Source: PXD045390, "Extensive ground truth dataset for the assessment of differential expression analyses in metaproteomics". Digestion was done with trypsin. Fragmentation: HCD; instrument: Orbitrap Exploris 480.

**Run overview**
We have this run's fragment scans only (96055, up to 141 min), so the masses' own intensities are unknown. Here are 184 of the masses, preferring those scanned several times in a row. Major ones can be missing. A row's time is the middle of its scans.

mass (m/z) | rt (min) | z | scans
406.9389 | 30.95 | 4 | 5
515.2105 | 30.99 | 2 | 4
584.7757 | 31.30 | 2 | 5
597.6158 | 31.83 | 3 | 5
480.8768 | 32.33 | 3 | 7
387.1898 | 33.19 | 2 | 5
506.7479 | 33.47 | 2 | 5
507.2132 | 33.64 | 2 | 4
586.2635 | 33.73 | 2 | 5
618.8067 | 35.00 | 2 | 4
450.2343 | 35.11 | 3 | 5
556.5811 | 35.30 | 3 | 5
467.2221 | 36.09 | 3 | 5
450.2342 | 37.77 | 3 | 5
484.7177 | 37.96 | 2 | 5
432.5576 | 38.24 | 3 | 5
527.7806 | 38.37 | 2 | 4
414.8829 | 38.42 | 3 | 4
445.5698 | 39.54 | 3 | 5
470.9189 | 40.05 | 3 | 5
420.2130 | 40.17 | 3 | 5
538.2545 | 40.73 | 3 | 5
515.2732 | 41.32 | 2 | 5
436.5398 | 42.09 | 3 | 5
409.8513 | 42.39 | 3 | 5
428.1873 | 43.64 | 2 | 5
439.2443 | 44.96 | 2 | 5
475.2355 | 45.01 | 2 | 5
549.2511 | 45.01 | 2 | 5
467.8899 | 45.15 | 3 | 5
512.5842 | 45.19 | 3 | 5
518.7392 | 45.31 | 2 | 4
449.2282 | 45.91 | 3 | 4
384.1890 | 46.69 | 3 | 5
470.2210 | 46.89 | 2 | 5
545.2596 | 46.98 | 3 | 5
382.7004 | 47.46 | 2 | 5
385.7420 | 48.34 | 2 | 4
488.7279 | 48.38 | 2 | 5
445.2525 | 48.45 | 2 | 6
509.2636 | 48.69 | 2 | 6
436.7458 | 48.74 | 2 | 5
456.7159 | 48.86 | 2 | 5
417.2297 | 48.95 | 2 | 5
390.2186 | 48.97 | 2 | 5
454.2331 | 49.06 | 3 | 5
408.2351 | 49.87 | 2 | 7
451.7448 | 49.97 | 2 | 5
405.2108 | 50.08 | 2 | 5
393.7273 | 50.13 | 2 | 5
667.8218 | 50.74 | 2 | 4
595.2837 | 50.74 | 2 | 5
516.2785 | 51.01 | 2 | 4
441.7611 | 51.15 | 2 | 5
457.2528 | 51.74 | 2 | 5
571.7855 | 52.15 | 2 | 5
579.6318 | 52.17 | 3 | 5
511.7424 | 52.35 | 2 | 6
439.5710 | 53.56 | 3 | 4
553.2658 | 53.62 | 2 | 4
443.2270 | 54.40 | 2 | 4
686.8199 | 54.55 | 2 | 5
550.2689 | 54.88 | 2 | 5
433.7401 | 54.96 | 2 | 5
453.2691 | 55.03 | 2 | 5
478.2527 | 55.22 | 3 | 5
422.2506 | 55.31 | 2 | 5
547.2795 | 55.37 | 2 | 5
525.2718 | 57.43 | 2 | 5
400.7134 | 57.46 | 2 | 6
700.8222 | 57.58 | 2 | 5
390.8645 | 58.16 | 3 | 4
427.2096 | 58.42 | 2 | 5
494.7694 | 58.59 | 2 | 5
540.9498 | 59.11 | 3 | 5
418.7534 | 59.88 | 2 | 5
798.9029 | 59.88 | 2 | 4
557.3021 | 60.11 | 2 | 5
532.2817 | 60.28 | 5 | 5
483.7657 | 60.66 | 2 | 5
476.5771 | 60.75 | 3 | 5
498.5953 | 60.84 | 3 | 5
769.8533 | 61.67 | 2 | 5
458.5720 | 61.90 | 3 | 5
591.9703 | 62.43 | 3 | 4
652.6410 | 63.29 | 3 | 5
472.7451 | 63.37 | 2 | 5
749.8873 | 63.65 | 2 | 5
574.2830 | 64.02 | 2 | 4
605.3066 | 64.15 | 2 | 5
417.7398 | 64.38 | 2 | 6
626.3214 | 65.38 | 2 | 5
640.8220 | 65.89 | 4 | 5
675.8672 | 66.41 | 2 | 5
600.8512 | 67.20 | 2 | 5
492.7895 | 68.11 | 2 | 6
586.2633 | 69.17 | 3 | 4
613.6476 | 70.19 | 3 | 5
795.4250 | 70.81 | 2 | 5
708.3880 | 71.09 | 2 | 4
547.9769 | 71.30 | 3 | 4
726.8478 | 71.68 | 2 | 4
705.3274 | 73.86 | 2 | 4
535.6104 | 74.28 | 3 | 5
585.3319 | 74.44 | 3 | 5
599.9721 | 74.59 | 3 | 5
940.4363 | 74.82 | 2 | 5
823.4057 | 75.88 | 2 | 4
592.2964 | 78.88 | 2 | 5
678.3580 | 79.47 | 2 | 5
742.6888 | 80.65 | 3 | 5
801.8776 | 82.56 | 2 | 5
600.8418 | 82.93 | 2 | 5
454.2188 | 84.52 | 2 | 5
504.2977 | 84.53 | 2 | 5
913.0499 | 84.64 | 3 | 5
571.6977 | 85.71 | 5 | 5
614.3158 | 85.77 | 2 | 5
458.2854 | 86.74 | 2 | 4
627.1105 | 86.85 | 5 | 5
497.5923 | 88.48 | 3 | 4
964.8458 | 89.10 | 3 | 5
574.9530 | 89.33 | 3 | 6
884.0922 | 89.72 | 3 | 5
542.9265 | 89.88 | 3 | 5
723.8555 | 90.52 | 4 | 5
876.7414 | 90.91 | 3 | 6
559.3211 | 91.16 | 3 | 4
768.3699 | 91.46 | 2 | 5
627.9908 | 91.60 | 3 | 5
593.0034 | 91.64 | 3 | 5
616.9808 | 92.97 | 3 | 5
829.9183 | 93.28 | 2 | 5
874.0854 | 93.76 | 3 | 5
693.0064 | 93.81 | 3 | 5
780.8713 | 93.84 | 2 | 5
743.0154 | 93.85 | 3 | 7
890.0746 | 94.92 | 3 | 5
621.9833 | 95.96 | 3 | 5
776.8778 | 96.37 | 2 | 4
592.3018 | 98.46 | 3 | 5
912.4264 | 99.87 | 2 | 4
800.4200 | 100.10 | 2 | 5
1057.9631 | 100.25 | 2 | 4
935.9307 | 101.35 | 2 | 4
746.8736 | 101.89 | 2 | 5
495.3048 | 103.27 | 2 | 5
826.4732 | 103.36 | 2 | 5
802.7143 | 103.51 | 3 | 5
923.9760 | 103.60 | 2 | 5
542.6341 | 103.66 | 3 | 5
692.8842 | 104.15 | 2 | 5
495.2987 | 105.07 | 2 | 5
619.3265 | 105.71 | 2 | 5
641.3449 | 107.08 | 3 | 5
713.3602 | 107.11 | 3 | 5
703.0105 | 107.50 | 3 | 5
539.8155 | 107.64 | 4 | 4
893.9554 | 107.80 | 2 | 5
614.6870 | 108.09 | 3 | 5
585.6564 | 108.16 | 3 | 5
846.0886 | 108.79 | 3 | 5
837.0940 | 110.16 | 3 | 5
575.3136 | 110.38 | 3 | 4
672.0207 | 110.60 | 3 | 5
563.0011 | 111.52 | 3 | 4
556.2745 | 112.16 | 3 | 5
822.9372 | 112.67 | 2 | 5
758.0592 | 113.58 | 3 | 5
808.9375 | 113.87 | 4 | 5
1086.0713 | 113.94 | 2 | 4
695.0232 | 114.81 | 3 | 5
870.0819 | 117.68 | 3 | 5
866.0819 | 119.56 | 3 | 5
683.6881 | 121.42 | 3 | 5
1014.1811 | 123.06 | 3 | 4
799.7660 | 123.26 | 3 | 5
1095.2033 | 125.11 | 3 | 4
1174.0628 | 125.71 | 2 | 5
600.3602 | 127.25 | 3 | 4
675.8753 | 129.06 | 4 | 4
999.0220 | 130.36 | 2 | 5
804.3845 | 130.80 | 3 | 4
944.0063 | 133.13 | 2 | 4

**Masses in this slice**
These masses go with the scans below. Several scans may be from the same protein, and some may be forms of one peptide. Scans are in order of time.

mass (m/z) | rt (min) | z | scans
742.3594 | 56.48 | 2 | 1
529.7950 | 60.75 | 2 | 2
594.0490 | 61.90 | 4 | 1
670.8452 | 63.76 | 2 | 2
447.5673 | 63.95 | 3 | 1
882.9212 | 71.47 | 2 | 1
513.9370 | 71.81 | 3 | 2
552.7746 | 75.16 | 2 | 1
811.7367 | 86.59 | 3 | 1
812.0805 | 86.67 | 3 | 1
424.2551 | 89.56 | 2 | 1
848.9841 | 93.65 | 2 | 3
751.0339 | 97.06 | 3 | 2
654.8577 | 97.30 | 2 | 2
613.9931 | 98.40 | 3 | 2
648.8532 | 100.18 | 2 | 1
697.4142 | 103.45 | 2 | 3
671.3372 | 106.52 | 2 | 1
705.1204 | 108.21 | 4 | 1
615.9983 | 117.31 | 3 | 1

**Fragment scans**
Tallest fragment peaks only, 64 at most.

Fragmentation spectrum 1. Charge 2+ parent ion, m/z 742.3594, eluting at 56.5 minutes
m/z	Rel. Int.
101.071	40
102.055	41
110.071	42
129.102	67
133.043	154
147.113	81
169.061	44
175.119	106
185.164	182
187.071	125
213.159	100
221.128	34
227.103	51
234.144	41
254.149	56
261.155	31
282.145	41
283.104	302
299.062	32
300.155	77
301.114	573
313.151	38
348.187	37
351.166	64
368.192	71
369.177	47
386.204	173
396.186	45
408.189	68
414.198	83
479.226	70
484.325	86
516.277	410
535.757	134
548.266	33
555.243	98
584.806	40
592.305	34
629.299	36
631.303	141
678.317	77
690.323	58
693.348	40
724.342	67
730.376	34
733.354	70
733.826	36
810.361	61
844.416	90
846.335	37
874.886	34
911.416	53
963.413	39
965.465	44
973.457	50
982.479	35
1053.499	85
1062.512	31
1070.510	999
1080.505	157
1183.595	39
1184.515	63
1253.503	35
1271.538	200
Likeliest peptide: EGNLPENVDPANSK (90%)
Ions assigned: y10 1070.510, b3 301.114, y5 516.277, b3-18 283.104, a4 386.204, y6 631.303, y10^2 535.757, b2 187.071, int(PENVD) 555.243, y8 844.416, b4 414.198, y1 147.113, parent-18^2 733.354, y1-18 129.102, int(PE) 227.103, y9 973.457, b4-18 396.186, b2-18 169.061, a1 102.055, y2 234.144, y11 1183.595, y3 348.187, y11^2 592.305, y7 730.376

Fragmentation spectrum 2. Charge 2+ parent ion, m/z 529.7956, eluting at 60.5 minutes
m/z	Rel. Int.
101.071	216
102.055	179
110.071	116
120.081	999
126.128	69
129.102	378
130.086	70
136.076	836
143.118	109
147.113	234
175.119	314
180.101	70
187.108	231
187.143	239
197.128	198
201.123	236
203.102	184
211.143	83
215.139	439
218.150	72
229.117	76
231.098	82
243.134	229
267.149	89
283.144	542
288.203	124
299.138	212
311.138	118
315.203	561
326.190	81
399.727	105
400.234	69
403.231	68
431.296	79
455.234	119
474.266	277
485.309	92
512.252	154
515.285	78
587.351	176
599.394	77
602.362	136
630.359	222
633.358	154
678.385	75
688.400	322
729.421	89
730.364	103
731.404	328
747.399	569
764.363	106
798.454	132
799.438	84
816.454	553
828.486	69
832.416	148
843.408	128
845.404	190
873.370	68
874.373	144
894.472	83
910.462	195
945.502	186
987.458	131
Likeliest peptide: IEQTLGELR (99%)
Ions assigned: y7 816.454, a2 215.139, y6 688.400, y1 175.119, y4 474.266, b2 243.134, immonium Q 101.071, y8 945.502, immonium E 102.055, y5 587.351, y7-18 798.454, y2 288.203, y7-18^2 399.727, y7-17 799.438

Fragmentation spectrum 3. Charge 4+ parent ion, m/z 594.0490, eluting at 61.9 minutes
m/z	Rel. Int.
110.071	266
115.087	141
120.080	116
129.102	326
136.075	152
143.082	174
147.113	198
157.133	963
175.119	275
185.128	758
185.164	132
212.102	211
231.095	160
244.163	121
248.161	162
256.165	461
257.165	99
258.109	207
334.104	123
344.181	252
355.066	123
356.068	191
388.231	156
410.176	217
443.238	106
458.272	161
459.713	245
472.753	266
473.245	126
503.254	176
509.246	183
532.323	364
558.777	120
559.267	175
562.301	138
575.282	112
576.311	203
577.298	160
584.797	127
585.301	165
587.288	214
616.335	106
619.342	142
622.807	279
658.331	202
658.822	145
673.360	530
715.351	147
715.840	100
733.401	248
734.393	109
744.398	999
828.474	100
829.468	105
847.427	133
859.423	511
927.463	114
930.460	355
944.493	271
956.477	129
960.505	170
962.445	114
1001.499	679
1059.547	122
Likeliest peptide: HTGTGGGNHVVVGAANPNNSPFLR (99%)
Ions assigned: int(VVG) 256.165, y4 532.323, b14^2 622.807, y1 175.119, y8 944.493, immonium H 110.071, y8^2 472.753, y6 733.401, b10^2 459.713, b9^2 410.176, b13^2 587.288, b15^2 658.331, b11^2 509.246, y19^2 960.505, b16^2 715.351, y7 847.427, y22-17^2 1059.547, b12^2 558.777, immonium F 120.080, y8-17 927.463

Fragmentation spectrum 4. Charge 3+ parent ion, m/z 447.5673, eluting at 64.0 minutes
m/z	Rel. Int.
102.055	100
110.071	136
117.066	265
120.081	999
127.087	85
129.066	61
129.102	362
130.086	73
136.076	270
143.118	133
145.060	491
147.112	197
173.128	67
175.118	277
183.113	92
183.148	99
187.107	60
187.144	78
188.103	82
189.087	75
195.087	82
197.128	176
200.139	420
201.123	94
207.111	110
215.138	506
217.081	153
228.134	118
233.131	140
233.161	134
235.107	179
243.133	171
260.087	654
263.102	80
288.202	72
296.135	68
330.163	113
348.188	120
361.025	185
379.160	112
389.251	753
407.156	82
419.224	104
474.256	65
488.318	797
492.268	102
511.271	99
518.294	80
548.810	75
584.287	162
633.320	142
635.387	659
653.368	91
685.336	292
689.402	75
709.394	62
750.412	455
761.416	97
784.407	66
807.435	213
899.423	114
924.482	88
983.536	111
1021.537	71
Likeliest peptide: NLLTDVTGNTHR (90%)
Ions assigned: a2 200.139, y6 685.336, y1 175.118, y5 584.287, immonium H 110.071, b2 228.134, y8 899.423, y7 784.407
Further peaks fit a co-eluting peptide: SGDFVTLR (2+), giving b2 145.060, b3 260.087, y2 288.202, y3 389.251, b4 407.156, y4 488.318, y5 635.387, y6 750.412, y7 807.435

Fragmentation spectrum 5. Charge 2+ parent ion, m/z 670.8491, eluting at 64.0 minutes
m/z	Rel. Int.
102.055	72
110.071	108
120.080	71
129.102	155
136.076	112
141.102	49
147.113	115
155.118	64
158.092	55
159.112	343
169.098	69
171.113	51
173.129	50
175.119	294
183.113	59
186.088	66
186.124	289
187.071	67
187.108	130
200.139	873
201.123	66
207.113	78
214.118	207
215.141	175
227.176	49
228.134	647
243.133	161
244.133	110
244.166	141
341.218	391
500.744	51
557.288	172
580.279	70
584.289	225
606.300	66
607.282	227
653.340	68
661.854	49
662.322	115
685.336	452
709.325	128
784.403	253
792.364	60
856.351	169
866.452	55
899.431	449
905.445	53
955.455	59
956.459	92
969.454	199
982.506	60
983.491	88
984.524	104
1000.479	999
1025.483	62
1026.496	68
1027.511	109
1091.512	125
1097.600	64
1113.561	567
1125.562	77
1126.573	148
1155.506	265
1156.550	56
Same neutral mass as scan 4, in a different charge state and at about the same time. Recurring here: scan 4's b2, y1, y5, y6, y7 and y8.
Likeliest peptide: NLLTDVTGNTHR (99%)
Ions assigned: y9 1000.479, a2 200.139, b2 228.134, y10 1113.561, y6 685.336, y8 899.431, b3 341.218, y1 175.119, y7 784.403, y5 584.289, b5 557.288, immonium H 110.071, int(VT) 201.123, int(VT-18) 183.113, y1-17 158.092, y9^2 500.744, int(VT-28) 173.129, int(LL) 227.176

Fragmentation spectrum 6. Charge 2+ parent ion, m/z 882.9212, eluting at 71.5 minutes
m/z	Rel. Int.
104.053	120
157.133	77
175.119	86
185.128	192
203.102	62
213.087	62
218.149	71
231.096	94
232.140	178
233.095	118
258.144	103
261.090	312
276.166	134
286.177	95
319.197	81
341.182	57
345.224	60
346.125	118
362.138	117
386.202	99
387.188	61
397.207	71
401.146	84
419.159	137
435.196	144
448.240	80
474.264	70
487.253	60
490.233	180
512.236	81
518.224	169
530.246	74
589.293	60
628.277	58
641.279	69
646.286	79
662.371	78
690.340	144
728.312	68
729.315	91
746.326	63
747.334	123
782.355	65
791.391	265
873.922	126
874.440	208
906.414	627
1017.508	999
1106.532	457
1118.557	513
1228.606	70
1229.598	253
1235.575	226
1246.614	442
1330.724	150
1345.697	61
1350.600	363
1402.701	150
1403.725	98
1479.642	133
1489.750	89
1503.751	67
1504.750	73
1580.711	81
Likeliest peptide: METGVQTPEETLETAK isolated at M+1 (99%)
Ions assigned: y9 1017.508, y10 1118.557, y11 1246.614, b2 261.090, y11-17 1229.598, a5 490.233, b5 518.224, y13 1402.701, b4 419.159, b7 747.334, immonium M 104.053, a2 233.095, b3 362.138, int(TGV) 258.144, int(TGVQ) 386.202, int(ET) 231.096, b4-18 401.146, y3 319.197, y4 448.240, b6 646.286, y6 662.371, y14 13C 1504.750, y2 218.149, y11-18 1228.606, y14 1503.751, int(ET-18) 213.087, int(ET-28) 203.102, int(ETGV) 387.188, b6-18 628.277

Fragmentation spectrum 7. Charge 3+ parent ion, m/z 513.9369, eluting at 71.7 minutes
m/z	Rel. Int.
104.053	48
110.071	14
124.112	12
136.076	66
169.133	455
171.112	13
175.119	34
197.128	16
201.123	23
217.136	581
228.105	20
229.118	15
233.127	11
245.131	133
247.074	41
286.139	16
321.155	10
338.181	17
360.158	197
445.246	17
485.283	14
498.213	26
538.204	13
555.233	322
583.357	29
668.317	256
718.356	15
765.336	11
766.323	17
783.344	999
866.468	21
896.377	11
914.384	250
Likeliest peptide: YPYIHPADPTIPR (40%)
Ions assigned: immonium Y 136.076, y1 175.119, y5 583.357, y8 866.468, immonium H 110.071, a2 233.127
Further peaks fit a co-eluting peptide: LMDIGC(cam)YR (2+), giving b2 245.131, y2 338.181, b3 360.158, y3 498.213, y4 555.233, y5 668.317, y6 783.344, y7 914.384

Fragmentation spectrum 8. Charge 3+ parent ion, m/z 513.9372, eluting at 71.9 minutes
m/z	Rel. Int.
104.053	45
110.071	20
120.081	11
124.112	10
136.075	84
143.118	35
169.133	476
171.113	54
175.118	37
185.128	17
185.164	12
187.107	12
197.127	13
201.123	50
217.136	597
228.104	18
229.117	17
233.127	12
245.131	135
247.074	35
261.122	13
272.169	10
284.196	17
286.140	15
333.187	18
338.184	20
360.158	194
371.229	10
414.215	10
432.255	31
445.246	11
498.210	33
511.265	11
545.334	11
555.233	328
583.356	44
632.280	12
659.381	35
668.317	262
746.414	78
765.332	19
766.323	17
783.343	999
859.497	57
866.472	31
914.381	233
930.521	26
Likeliest peptide: YPYIHPADPTIPR (55%)
Ions assigned: immonium Y 136.075, y5 583.356, y1 175.118, y8 866.472, immonium H 110.071, b2 261.122, a2 233.127, y2 272.169
Further peaks fit a co-eluting peptide: LMDIGC(cam)YR (2+), giving b2 245.131, y2 338.184, b3 360.158, y3 498.210, y4 555.233, y5 668.317, y6 783.343, y7 914.381

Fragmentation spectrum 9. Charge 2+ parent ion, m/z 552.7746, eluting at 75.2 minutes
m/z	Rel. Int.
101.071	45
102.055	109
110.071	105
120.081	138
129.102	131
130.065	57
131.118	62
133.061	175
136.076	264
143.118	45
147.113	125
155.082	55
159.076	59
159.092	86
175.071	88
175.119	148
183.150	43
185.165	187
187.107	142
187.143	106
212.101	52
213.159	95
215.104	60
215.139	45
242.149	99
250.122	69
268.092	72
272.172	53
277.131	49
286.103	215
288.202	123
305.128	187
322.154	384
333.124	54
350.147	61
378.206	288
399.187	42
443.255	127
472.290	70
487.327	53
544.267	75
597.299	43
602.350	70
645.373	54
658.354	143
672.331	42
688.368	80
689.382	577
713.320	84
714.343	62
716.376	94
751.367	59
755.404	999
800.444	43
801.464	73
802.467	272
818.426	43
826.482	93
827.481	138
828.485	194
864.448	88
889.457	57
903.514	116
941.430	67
Likeliest peptide: WYPGESLPR (98%)
Ions assigned: y7 755.404, a2 322.154, y7^2 378.206, immonium Y 136.076, y1 175.119, y6 658.354, immonium E 102.055, immonium W 159.092, parent-17^2 544.267, y4 472.290, b2 350.147, y2 272.172
Further peaks fit a co-eluting peptide: DSTISDVAGLK (2+), giving y1 147.113, y5 487.327, y6 602.350, y7 689.382, y8 802.467, y9 903.514

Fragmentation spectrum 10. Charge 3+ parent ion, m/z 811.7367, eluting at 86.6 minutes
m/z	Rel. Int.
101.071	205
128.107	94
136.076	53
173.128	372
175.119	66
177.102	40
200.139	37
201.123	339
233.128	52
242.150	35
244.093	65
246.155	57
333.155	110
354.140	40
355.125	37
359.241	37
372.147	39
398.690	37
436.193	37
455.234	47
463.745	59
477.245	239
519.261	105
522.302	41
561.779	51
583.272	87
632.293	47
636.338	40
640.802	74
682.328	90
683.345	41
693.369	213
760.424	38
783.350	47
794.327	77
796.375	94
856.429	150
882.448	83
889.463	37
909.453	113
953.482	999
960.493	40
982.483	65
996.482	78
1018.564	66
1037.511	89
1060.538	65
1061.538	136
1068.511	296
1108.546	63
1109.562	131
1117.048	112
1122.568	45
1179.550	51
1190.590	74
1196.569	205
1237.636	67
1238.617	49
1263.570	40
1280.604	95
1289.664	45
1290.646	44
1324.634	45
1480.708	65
Likeliest peptide: VTPSNHFVNLQQDPYGNYLAR (99%)
Ions assigned: y8 953.482, a2 173.128, b2 201.123, y9 1068.511, y8^2 477.245, y6 693.369, immonium Q 101.071, y10 1196.569, y7 856.429, b10 1109.562, y19^2 1117.048, int(PSNHFV) 682.328, b8 882.448, b9 996.482, b11 1237.636, y1 175.119, b13 1480.708, int(QD) 244.093, y19-17^2 1108.546, y2 246.155, immonium Y 136.076, y10-17 1179.550, y11 1324.634, y4 522.302, b12^2 683.345, y5 636.338, int(PSNH) 436.193, y3 359.241, int(LQ) 242.150
Further peaks fit a co-eluting peptide: GFQVETAESVAEGVAK (2+), giving b3 333.155, y8 760.424, y9 889.463, y10 960.493, y12 1190.590, y13 1289.664

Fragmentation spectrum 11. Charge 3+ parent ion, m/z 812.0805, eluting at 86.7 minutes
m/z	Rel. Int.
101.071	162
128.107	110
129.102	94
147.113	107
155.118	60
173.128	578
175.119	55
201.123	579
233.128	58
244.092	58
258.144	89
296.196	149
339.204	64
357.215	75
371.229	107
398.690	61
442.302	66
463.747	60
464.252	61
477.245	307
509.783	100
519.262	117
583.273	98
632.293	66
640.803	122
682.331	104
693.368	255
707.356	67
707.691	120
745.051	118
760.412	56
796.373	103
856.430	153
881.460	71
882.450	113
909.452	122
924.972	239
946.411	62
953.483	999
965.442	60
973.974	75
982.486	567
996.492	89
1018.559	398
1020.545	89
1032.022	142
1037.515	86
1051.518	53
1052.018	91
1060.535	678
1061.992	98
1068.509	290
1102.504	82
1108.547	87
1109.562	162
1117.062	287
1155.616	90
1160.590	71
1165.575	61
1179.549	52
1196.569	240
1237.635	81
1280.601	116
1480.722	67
Likeliest peptide: VTPSNHFVNLQQDPYGNYLAR isolated at M+1 (90%)
Ions assigned: y8 953.483, b2 201.123, a2 173.128, y8^2 477.245, y9 1068.509, y6 693.368, y10 1196.569, immonium Q 101.071, y7 856.430, b8 882.450, int(PSNHFV) 682.331, b9 996.492, b11 1237.635, b13 1480.722, int(QD) 244.092, y1 175.119, y10-17 1179.549

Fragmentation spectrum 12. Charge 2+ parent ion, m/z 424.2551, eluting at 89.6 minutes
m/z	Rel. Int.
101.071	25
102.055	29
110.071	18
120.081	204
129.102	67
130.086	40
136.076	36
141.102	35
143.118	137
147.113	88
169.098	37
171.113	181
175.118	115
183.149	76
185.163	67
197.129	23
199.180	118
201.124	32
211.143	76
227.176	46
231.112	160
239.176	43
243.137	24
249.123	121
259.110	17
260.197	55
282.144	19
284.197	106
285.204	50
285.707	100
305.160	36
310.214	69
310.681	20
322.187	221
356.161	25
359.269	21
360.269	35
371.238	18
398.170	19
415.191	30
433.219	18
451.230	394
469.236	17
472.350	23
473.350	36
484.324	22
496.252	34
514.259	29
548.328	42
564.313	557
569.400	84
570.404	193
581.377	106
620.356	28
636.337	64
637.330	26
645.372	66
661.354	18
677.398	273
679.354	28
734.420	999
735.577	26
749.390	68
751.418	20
Likeliest peptide: LGLIEFR (99%)
Ions assigned: y6 734.420, y4 564.313, y3 451.230, y5 677.398, y2 322.187, immonium F 120.081, b2 171.113, a2 143.118, int(LI-28) 199.180, y1 175.118, b3 284.197, int(LI) 227.176, y2-17 305.160, immonium E 102.055, y3-18 433.219

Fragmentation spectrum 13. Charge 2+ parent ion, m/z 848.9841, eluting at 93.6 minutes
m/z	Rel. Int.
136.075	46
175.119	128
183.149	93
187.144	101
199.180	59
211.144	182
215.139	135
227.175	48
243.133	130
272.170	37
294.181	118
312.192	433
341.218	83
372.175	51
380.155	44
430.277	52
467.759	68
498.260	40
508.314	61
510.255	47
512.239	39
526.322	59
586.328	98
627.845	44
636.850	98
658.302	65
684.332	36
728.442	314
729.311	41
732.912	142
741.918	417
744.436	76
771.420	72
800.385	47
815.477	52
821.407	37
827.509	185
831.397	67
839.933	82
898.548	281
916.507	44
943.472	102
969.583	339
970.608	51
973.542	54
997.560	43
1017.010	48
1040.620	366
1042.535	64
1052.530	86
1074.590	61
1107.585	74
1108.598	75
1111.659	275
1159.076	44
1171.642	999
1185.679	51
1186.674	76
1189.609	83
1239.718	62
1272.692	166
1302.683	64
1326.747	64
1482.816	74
Likeliest peptide: TLPLTPTGTAGVSVAGVR (99%)
Ions assigned: y13 1171.642, b3 312.192, y16^2 741.918, int(LP) 211.144, y14 1272.692, y16-18^2 732.912, b2 215.139, y1 175.119, b3-18 294.181, a2 187.144, y14^2 636.850, y13^2 586.328, int(LP-28) 183.149, y8 744.436, y16 1482.816, b5-18 508.314, y12 1074.590, b5 526.322, y11 973.542, y9 815.477, y14-18^2 627.845
Further peaks fit a co-eluting peptide: GPNGALFVGDPEVVAEK (2+), giving y7 771.420, y9 943.472, y10 1042.535, y11 1189.609

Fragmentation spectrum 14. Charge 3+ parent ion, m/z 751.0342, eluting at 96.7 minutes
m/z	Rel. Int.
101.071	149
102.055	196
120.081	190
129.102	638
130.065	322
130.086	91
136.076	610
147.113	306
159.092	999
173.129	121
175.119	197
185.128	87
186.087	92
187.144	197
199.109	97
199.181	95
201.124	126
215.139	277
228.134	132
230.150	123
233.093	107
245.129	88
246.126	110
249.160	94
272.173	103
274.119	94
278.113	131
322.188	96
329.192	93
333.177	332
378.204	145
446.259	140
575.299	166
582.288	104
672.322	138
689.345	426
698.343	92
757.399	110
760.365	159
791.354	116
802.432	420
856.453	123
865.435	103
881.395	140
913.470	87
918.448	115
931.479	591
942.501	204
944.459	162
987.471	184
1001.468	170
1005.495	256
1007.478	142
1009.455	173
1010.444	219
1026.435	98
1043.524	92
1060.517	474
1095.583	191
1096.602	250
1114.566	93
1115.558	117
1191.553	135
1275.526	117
Likeliest peptide: ITKPFSDESWEELNELGEK (99%)
Ions assigned: immonium W 159.092, y1-18 129.102, y8 931.479, y9 1060.517, y6 689.345, y7 802.432, y3 333.177, y1 147.113, b2 215.139, b9 1005.495, y17-17^2 1010.444, a2 187.144, immonium E 102.055, immonium F 120.081, b9-18 987.471, y5 575.299, y4 446.259, y6-17 672.322, b10 1191.553, int(LN) 228.134, int(TK) 230.150, b8 918.448, int(SW-28) 246.126, int(SW) 274.119, y1-17 130.086, int(PF) 245.129, y8-18 913.470

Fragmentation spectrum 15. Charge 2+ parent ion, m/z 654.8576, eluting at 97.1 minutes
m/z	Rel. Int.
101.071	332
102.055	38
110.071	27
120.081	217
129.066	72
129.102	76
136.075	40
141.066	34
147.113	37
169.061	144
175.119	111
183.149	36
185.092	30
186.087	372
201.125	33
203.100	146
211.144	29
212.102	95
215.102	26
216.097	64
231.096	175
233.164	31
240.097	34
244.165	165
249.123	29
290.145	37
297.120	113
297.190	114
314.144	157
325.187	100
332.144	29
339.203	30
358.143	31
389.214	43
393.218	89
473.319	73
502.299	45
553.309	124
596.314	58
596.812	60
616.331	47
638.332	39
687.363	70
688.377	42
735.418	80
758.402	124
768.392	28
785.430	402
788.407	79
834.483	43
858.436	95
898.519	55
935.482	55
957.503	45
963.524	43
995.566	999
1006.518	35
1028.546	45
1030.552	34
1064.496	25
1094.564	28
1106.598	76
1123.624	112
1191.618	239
Likeliest peptide: GQQPLPWLVDR (99%)
Ions assigned: y8 995.566, y6 785.430, b2 186.087, immonium Q 101.071, b3 314.144, b2-17 169.061, y9-18^2 553.309, b3-17 297.120, y9 1123.624, y1 175.119, y6^2 393.218, y9-17 1106.598, y7 898.519, y4 502.299, y3 389.214, y5 688.377, y2 290.145, int(PL-28) 183.149, int(QPL) 339.203, int(PL) 211.144, int(VD) 215.102
Further peaks fit a co-eluting peptide: TETNPGGLPMEVFDGIRK (3+), giving y1 147.113, b2 231.096, b3 332.144, y4 473.319, y6 735.418, y7 834.483, y8 963.524, y9 1094.564, y10 1191.618

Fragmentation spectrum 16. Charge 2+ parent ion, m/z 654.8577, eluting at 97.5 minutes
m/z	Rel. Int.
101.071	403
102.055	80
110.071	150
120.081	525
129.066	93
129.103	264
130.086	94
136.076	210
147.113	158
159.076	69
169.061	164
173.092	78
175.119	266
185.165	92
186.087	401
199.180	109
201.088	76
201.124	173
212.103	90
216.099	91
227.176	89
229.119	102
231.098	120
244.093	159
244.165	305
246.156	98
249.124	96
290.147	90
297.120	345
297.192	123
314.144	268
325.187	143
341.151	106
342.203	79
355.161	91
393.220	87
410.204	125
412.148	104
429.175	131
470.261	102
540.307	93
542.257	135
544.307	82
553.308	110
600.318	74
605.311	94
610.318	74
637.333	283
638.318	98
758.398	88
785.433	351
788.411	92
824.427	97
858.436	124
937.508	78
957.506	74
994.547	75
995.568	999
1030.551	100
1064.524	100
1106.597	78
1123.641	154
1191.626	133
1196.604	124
Same precursor as scan 15 and at about the same time. Shared peaks include scan 15's b2, b3, y1, y2, y6, y6^2 and y8.
Likeliest peptide: GQQPLPWLVDR (99%)
Ions assigned: y8 995.568, immonium Q 101.071, b2 186.087, y6 785.433, b3-17 297.120, b3 314.144, y1 175.119, b2-17 169.061, y9-18^2 553.308, y2 290.147, y6^2 393.220, y9-17 1106.597

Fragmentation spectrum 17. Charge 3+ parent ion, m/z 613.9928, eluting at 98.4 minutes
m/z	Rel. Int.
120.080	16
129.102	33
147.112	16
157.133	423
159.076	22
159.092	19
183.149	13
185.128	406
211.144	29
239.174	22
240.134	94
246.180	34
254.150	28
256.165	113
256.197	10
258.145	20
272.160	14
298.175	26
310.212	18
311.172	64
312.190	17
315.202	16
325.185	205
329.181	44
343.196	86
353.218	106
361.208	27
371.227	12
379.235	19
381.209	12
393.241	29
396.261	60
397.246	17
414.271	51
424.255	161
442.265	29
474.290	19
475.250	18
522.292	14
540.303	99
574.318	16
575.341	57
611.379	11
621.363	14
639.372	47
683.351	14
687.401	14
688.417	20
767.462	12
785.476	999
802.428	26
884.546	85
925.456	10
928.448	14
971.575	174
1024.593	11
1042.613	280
Likeliest peptide: DGKPVWQNLDLVAAEGK (90%)
Ions assigned: b5-18^2 240.134, y1-18 129.102, y8 802.428, immonium W 159.092, y5 475.250, y1 147.112, y6 574.318, y7 687.401, b6 683.351, b8 925.456
Further peaks fit a co-eluting peptide: ALASVPITLDVK (2+), giving b2 185.128, y2 246.180, b3 256.165, b4 343.196, y3 361.208, b5 442.265, y4 474.290, y5 575.341, y7 785.476, y8 884.546, y9 971.575, y10 1042.613

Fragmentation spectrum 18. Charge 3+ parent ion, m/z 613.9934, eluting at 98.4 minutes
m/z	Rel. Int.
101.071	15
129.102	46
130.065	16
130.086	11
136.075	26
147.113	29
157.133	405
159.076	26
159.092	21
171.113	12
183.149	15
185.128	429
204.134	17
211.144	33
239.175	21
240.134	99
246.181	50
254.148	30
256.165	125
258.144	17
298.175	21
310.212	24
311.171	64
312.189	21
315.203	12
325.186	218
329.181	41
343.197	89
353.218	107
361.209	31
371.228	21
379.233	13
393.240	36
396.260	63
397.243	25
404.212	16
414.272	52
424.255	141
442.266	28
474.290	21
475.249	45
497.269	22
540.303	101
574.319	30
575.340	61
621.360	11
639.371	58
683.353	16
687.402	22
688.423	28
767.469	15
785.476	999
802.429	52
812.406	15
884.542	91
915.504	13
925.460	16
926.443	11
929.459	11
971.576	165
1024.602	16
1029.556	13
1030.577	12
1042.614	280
Same precursor as scan 17 and at about the same time. The peaks in common include scan 17's b6, b8, y1, y5, y6, y7 and y8.
Likeliest peptide: DGKPVWQNLDLVAAEGK (90%)
Ions assigned: b5-18^2 240.134, y8 802.429, y1-18 129.102, y5 475.249, y6 574.319, y1 147.113, y7 687.402, b5 497.269, immonium W 159.092, y2 204.134, b8 925.460, b6 683.353, y4 404.212, immonium Q 101.071, y9 915.504, y10 1029.556, y1-17 130.086
Further peaks fit a co-eluting peptide: ALASVPITLDVK (2+), giving b2 185.128, y2 246.181, b3 256.165, b4 343.197, y3 361.209, b5 442.266, y4 474.290, y5 575.340, y6 688.423, y7 785.476, y8 884.542, y9 971.576, y10 1042.614

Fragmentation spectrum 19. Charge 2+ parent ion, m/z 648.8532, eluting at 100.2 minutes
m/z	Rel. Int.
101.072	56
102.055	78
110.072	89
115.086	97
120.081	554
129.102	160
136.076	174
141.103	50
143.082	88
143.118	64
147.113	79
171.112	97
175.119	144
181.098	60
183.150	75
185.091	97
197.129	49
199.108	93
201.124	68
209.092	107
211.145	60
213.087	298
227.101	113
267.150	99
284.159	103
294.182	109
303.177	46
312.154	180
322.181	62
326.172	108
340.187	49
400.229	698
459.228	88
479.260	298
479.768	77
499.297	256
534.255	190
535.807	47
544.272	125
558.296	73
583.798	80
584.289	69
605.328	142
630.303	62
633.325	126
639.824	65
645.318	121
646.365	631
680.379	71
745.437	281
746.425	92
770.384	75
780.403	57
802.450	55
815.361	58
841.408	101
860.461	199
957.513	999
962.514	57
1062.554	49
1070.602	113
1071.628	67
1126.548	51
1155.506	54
Likeliest peptide: EPLPDVFVPAGR (99%)
Ions assigned: y9 957.513, y4 400.229, y6 646.365, immonium F 120.081, int(PD) 213.087, y9^2 479.260, y7 745.437, y5 499.297, y8 860.461, b5-18 534.255, int(PDV) 312.154, y1 175.119, b6-18 633.325, y10 1070.602, b2 227.101, int(LPD) 326.172, b2-18 209.092, int(PD-28) 185.091, a2 199.108, a1 102.055, int(PL-28) 183.150, int(PL) 211.145, int(VP) 197.129, b3 340.187, y10^2 535.807, y3 303.177

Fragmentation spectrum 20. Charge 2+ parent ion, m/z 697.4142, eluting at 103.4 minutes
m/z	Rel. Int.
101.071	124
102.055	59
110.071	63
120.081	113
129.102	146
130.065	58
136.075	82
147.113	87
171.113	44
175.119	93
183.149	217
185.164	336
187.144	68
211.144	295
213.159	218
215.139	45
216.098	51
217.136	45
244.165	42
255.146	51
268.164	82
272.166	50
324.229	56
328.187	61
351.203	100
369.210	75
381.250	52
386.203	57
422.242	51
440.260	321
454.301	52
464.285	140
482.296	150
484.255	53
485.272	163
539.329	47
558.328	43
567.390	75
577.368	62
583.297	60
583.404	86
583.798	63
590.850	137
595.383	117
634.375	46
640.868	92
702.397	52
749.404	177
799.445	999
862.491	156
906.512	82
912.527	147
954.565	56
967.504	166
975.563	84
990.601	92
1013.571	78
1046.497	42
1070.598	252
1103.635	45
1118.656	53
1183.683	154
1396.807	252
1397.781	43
Likeliest peptide: LPLGTLPYVPPAR (99%)
Ions assigned: y7 799.445, y4 440.260, b2 211.144, y10 1070.598, a2 183.149, y11 1183.683, b5 482.296, y8 912.527, b5-18 464.285, b6 595.383, y1 175.119, y12^2 640.868, int(PLG) 268.164, immonium Y 136.075, y9 1013.571, a6 567.390, int(PLGT) 369.210, int(TL-28) 187.144, b6-18 577.368, b3 324.229, b9 954.565, a5 454.301, y6 702.397, b4 381.250, y5 539.329, int(TL) 215.139, int(LG) 171.113
Further peaks fit a co-eluting peptide: LVAGEKVPPVQLLDATLTTK (3+), giving y1 147.113, b2 213.159, y6 634.375, y7 749.404, y8 862.491, b10 990.601, y10 1103.635, b11 1118.656, y13 1396.807

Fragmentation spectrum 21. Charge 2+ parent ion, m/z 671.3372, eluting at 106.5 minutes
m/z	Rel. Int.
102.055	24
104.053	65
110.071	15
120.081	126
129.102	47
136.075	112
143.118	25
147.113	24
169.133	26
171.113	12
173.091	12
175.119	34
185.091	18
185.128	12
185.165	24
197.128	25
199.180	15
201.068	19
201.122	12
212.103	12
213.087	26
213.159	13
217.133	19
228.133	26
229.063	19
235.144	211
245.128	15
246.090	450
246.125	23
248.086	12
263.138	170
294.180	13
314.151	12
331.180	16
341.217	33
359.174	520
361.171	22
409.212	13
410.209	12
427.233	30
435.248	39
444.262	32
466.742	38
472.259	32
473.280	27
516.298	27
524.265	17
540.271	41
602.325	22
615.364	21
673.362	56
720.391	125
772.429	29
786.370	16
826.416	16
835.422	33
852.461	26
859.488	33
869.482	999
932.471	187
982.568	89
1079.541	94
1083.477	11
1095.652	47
Likeliest peptide: YVFPDPVTEFK (99%)
Ions assigned: a2 235.144, y8 932.471, b2 263.138, immonium F 120.081, y6 720.391, immonium Y 136.075, y9 1079.541, y1-18 129.102, y9^2 540.271, y8^2 466.742, y7 835.422, y1 147.113, immonium E 102.055, y4 524.265, b2-18 245.128, y2 294.180, y7-18^2 409.212, b3 410.209
Further peaks fit a co-eluting peptide: MNLLPVAEALNR (2+), giving y1 175.119, b2 246.090, b3 359.174, b4 472.259, y4 473.280, y5 602.325, y6 673.362, y7 772.429, y8 869.482, y9 982.568, y10 1095.652

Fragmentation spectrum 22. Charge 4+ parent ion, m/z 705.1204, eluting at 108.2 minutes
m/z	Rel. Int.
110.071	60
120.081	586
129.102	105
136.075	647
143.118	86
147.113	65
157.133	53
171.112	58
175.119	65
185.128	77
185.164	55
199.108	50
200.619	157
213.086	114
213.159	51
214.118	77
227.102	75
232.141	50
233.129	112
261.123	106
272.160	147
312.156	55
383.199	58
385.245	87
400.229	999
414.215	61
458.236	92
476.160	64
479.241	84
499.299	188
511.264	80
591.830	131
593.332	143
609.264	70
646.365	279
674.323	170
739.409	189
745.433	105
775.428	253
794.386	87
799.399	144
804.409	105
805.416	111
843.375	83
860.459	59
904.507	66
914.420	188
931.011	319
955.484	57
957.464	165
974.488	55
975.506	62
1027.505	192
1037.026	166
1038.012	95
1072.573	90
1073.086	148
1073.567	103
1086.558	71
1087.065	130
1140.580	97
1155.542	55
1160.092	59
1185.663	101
Compared with scan 19, the neutral mass is about 1520.76 Da heavier. The peaks in common include that scan's y1, y4, y5, y6, y7 and y8.
Likeliest peptide: YPYIHPADPTIPREPLPDVFVPAGR (99%)
Ions assigned: y4 400.229, immonium Y 136.075, immonium F 120.081, y17^2 931.011, y6 646.365, y14^2 775.428, y5 499.299, b5 674.323, b18^2 1037.026, y4^2 200.619, b19^2 13C 1087.065, int(DP) 213.086, a2 233.129, b2 261.123, y7 745.433, y20^2 1072.573, int(PYIH) 511.264, int(EP) 227.102, b19^2 1086.558, y1 175.119, int(YIH) 414.215, immonium H 110.071, y8 860.459, b20^2 1160.092, y4-17 383.199, int(PT-28) 171.112, b10 1155.542, int(PDV) 312.156, int(PT) 199.108, y2 232.141

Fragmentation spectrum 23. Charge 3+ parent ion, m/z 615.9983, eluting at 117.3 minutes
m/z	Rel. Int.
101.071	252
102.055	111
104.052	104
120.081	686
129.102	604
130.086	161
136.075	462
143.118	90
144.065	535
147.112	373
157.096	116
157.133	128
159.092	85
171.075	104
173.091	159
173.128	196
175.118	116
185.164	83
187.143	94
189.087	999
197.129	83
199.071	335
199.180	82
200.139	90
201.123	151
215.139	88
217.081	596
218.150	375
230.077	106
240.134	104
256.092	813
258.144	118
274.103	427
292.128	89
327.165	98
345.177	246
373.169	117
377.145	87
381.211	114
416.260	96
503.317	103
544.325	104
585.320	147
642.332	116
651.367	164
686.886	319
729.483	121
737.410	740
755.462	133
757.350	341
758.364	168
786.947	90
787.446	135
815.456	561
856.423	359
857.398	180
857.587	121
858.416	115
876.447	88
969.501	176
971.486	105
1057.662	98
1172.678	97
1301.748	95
Likeliest peptide: DTGVTAEDAEKLLTAIAK (99%)
Ions assigned: a2 189.087, b3-18 256.092, y14^2 737.410, y1-18 129.102, b2 217.081, y16^2 815.456, b3 274.103, y2 218.150, y1 147.112, b2-18 199.071, y13^2 686.886, a4 345.177, y12^2 651.367, y1-17 130.086, int(TA) 173.091, y2-17 201.123, y15^2 13C 787.446, y7 729.483, y8 857.587, int(EK) 258.144, b4 373.169, int(GV) 157.096, immonium E 102.055, int(EK-18) 240.134, y5 503.317, y10 1057.662, y11 1172.678, int(LT-28) 187.143, y15^2 786.947, y2-18 200.139, int(LT) 215.139, int(LT-18) 197.129

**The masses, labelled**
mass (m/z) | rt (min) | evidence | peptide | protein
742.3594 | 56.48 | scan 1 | EGNLPENVDPANSK | Transglutaminase family protein (Q1MBT5)
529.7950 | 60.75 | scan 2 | IEQTLGELR | Transglutaminase family protein (Q1MBT5)
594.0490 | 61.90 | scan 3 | HTGTGGGNHVVVGAANPNNSPFLR | Transglutaminase family protein (Q1MBT5)
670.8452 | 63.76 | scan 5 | NLLTDVTGNTHR | Transglutaminase family protein (Q1MBT5)
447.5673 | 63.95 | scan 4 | NLLTDVTGNTHR | Transglutaminase family protein (Q1MBT5)
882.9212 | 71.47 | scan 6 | METGVQTPEETLETAK isolated at M+1 | Transglutaminase family protein (Q1MBT5)
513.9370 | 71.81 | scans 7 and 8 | YPYIHPADPTIPR (uncertain) | Transglutaminase family protein (Q1MBT5), if the peptide is right
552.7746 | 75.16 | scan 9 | WYPGESLPR | Transglutaminase family protein (Q1MBT5)
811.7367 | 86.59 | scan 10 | VTPSNHFVNLQQDPYGNYLAR | Transglutaminase family protein (Q1MBT5)
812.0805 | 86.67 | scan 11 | VTPSNHFVNLQQDPYGNYLAR isolated at M+1 | Transglutaminase family protein (Q1MBT5)
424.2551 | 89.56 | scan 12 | LGLIEFR | Transglutaminase family protein (Q1MBT5)
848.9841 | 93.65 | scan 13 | TLPLTPTGTAGVSVAGVR | Transglutaminase family protein (Q1MBT5)
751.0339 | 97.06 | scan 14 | ITKPFSDESWEELNELGEK | Transglutaminase family protein (Q1MBT5)
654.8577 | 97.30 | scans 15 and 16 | GQQPLPWLVDR | Transglutaminase family protein (Q1MBT5)
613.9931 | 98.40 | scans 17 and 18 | DGKPVWQNLDLVAAEGK | Transglutaminase family protein (Q1MBT5)
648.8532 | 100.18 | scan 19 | EPLPDVFVPAGR | Transglutaminase family protein (Q1MBT5)
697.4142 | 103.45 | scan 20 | LPLGTLPYVPPAR | Transglutaminase family protein (Q1MBT5)
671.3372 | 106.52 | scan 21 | YVFPDPVTEFK | Transglutaminase family protein (Q1MBT5)
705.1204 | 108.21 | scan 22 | YPYIHPADPTIPREPLPDVFVPAGR | Transglutaminase family protein (Q1MBT5)
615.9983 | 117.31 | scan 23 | DTGVTAEDAEKLLTAIAK | Transglutaminase family protein (Q1MBT5)

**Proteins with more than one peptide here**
- Scans 1, 2, 3, 4, 5, 6, 9, 10, 11, 12, 13, 14, 15, 16, 17, 18, 19, 20, 21, 22 and 23: 17 peptides of Transglutaminase family protein (RL4109, Q1MBT5, Rhizobium johnstonii). These scans cover residues 45-76, 163-178, 299-317, 385-393, 403-437, 460-473, 539-576, 593-601, 713-736, 796-806, 810-821, 839-845 and 992-1009 of its 1108 residues. Scans 7 and 8 may belong here too.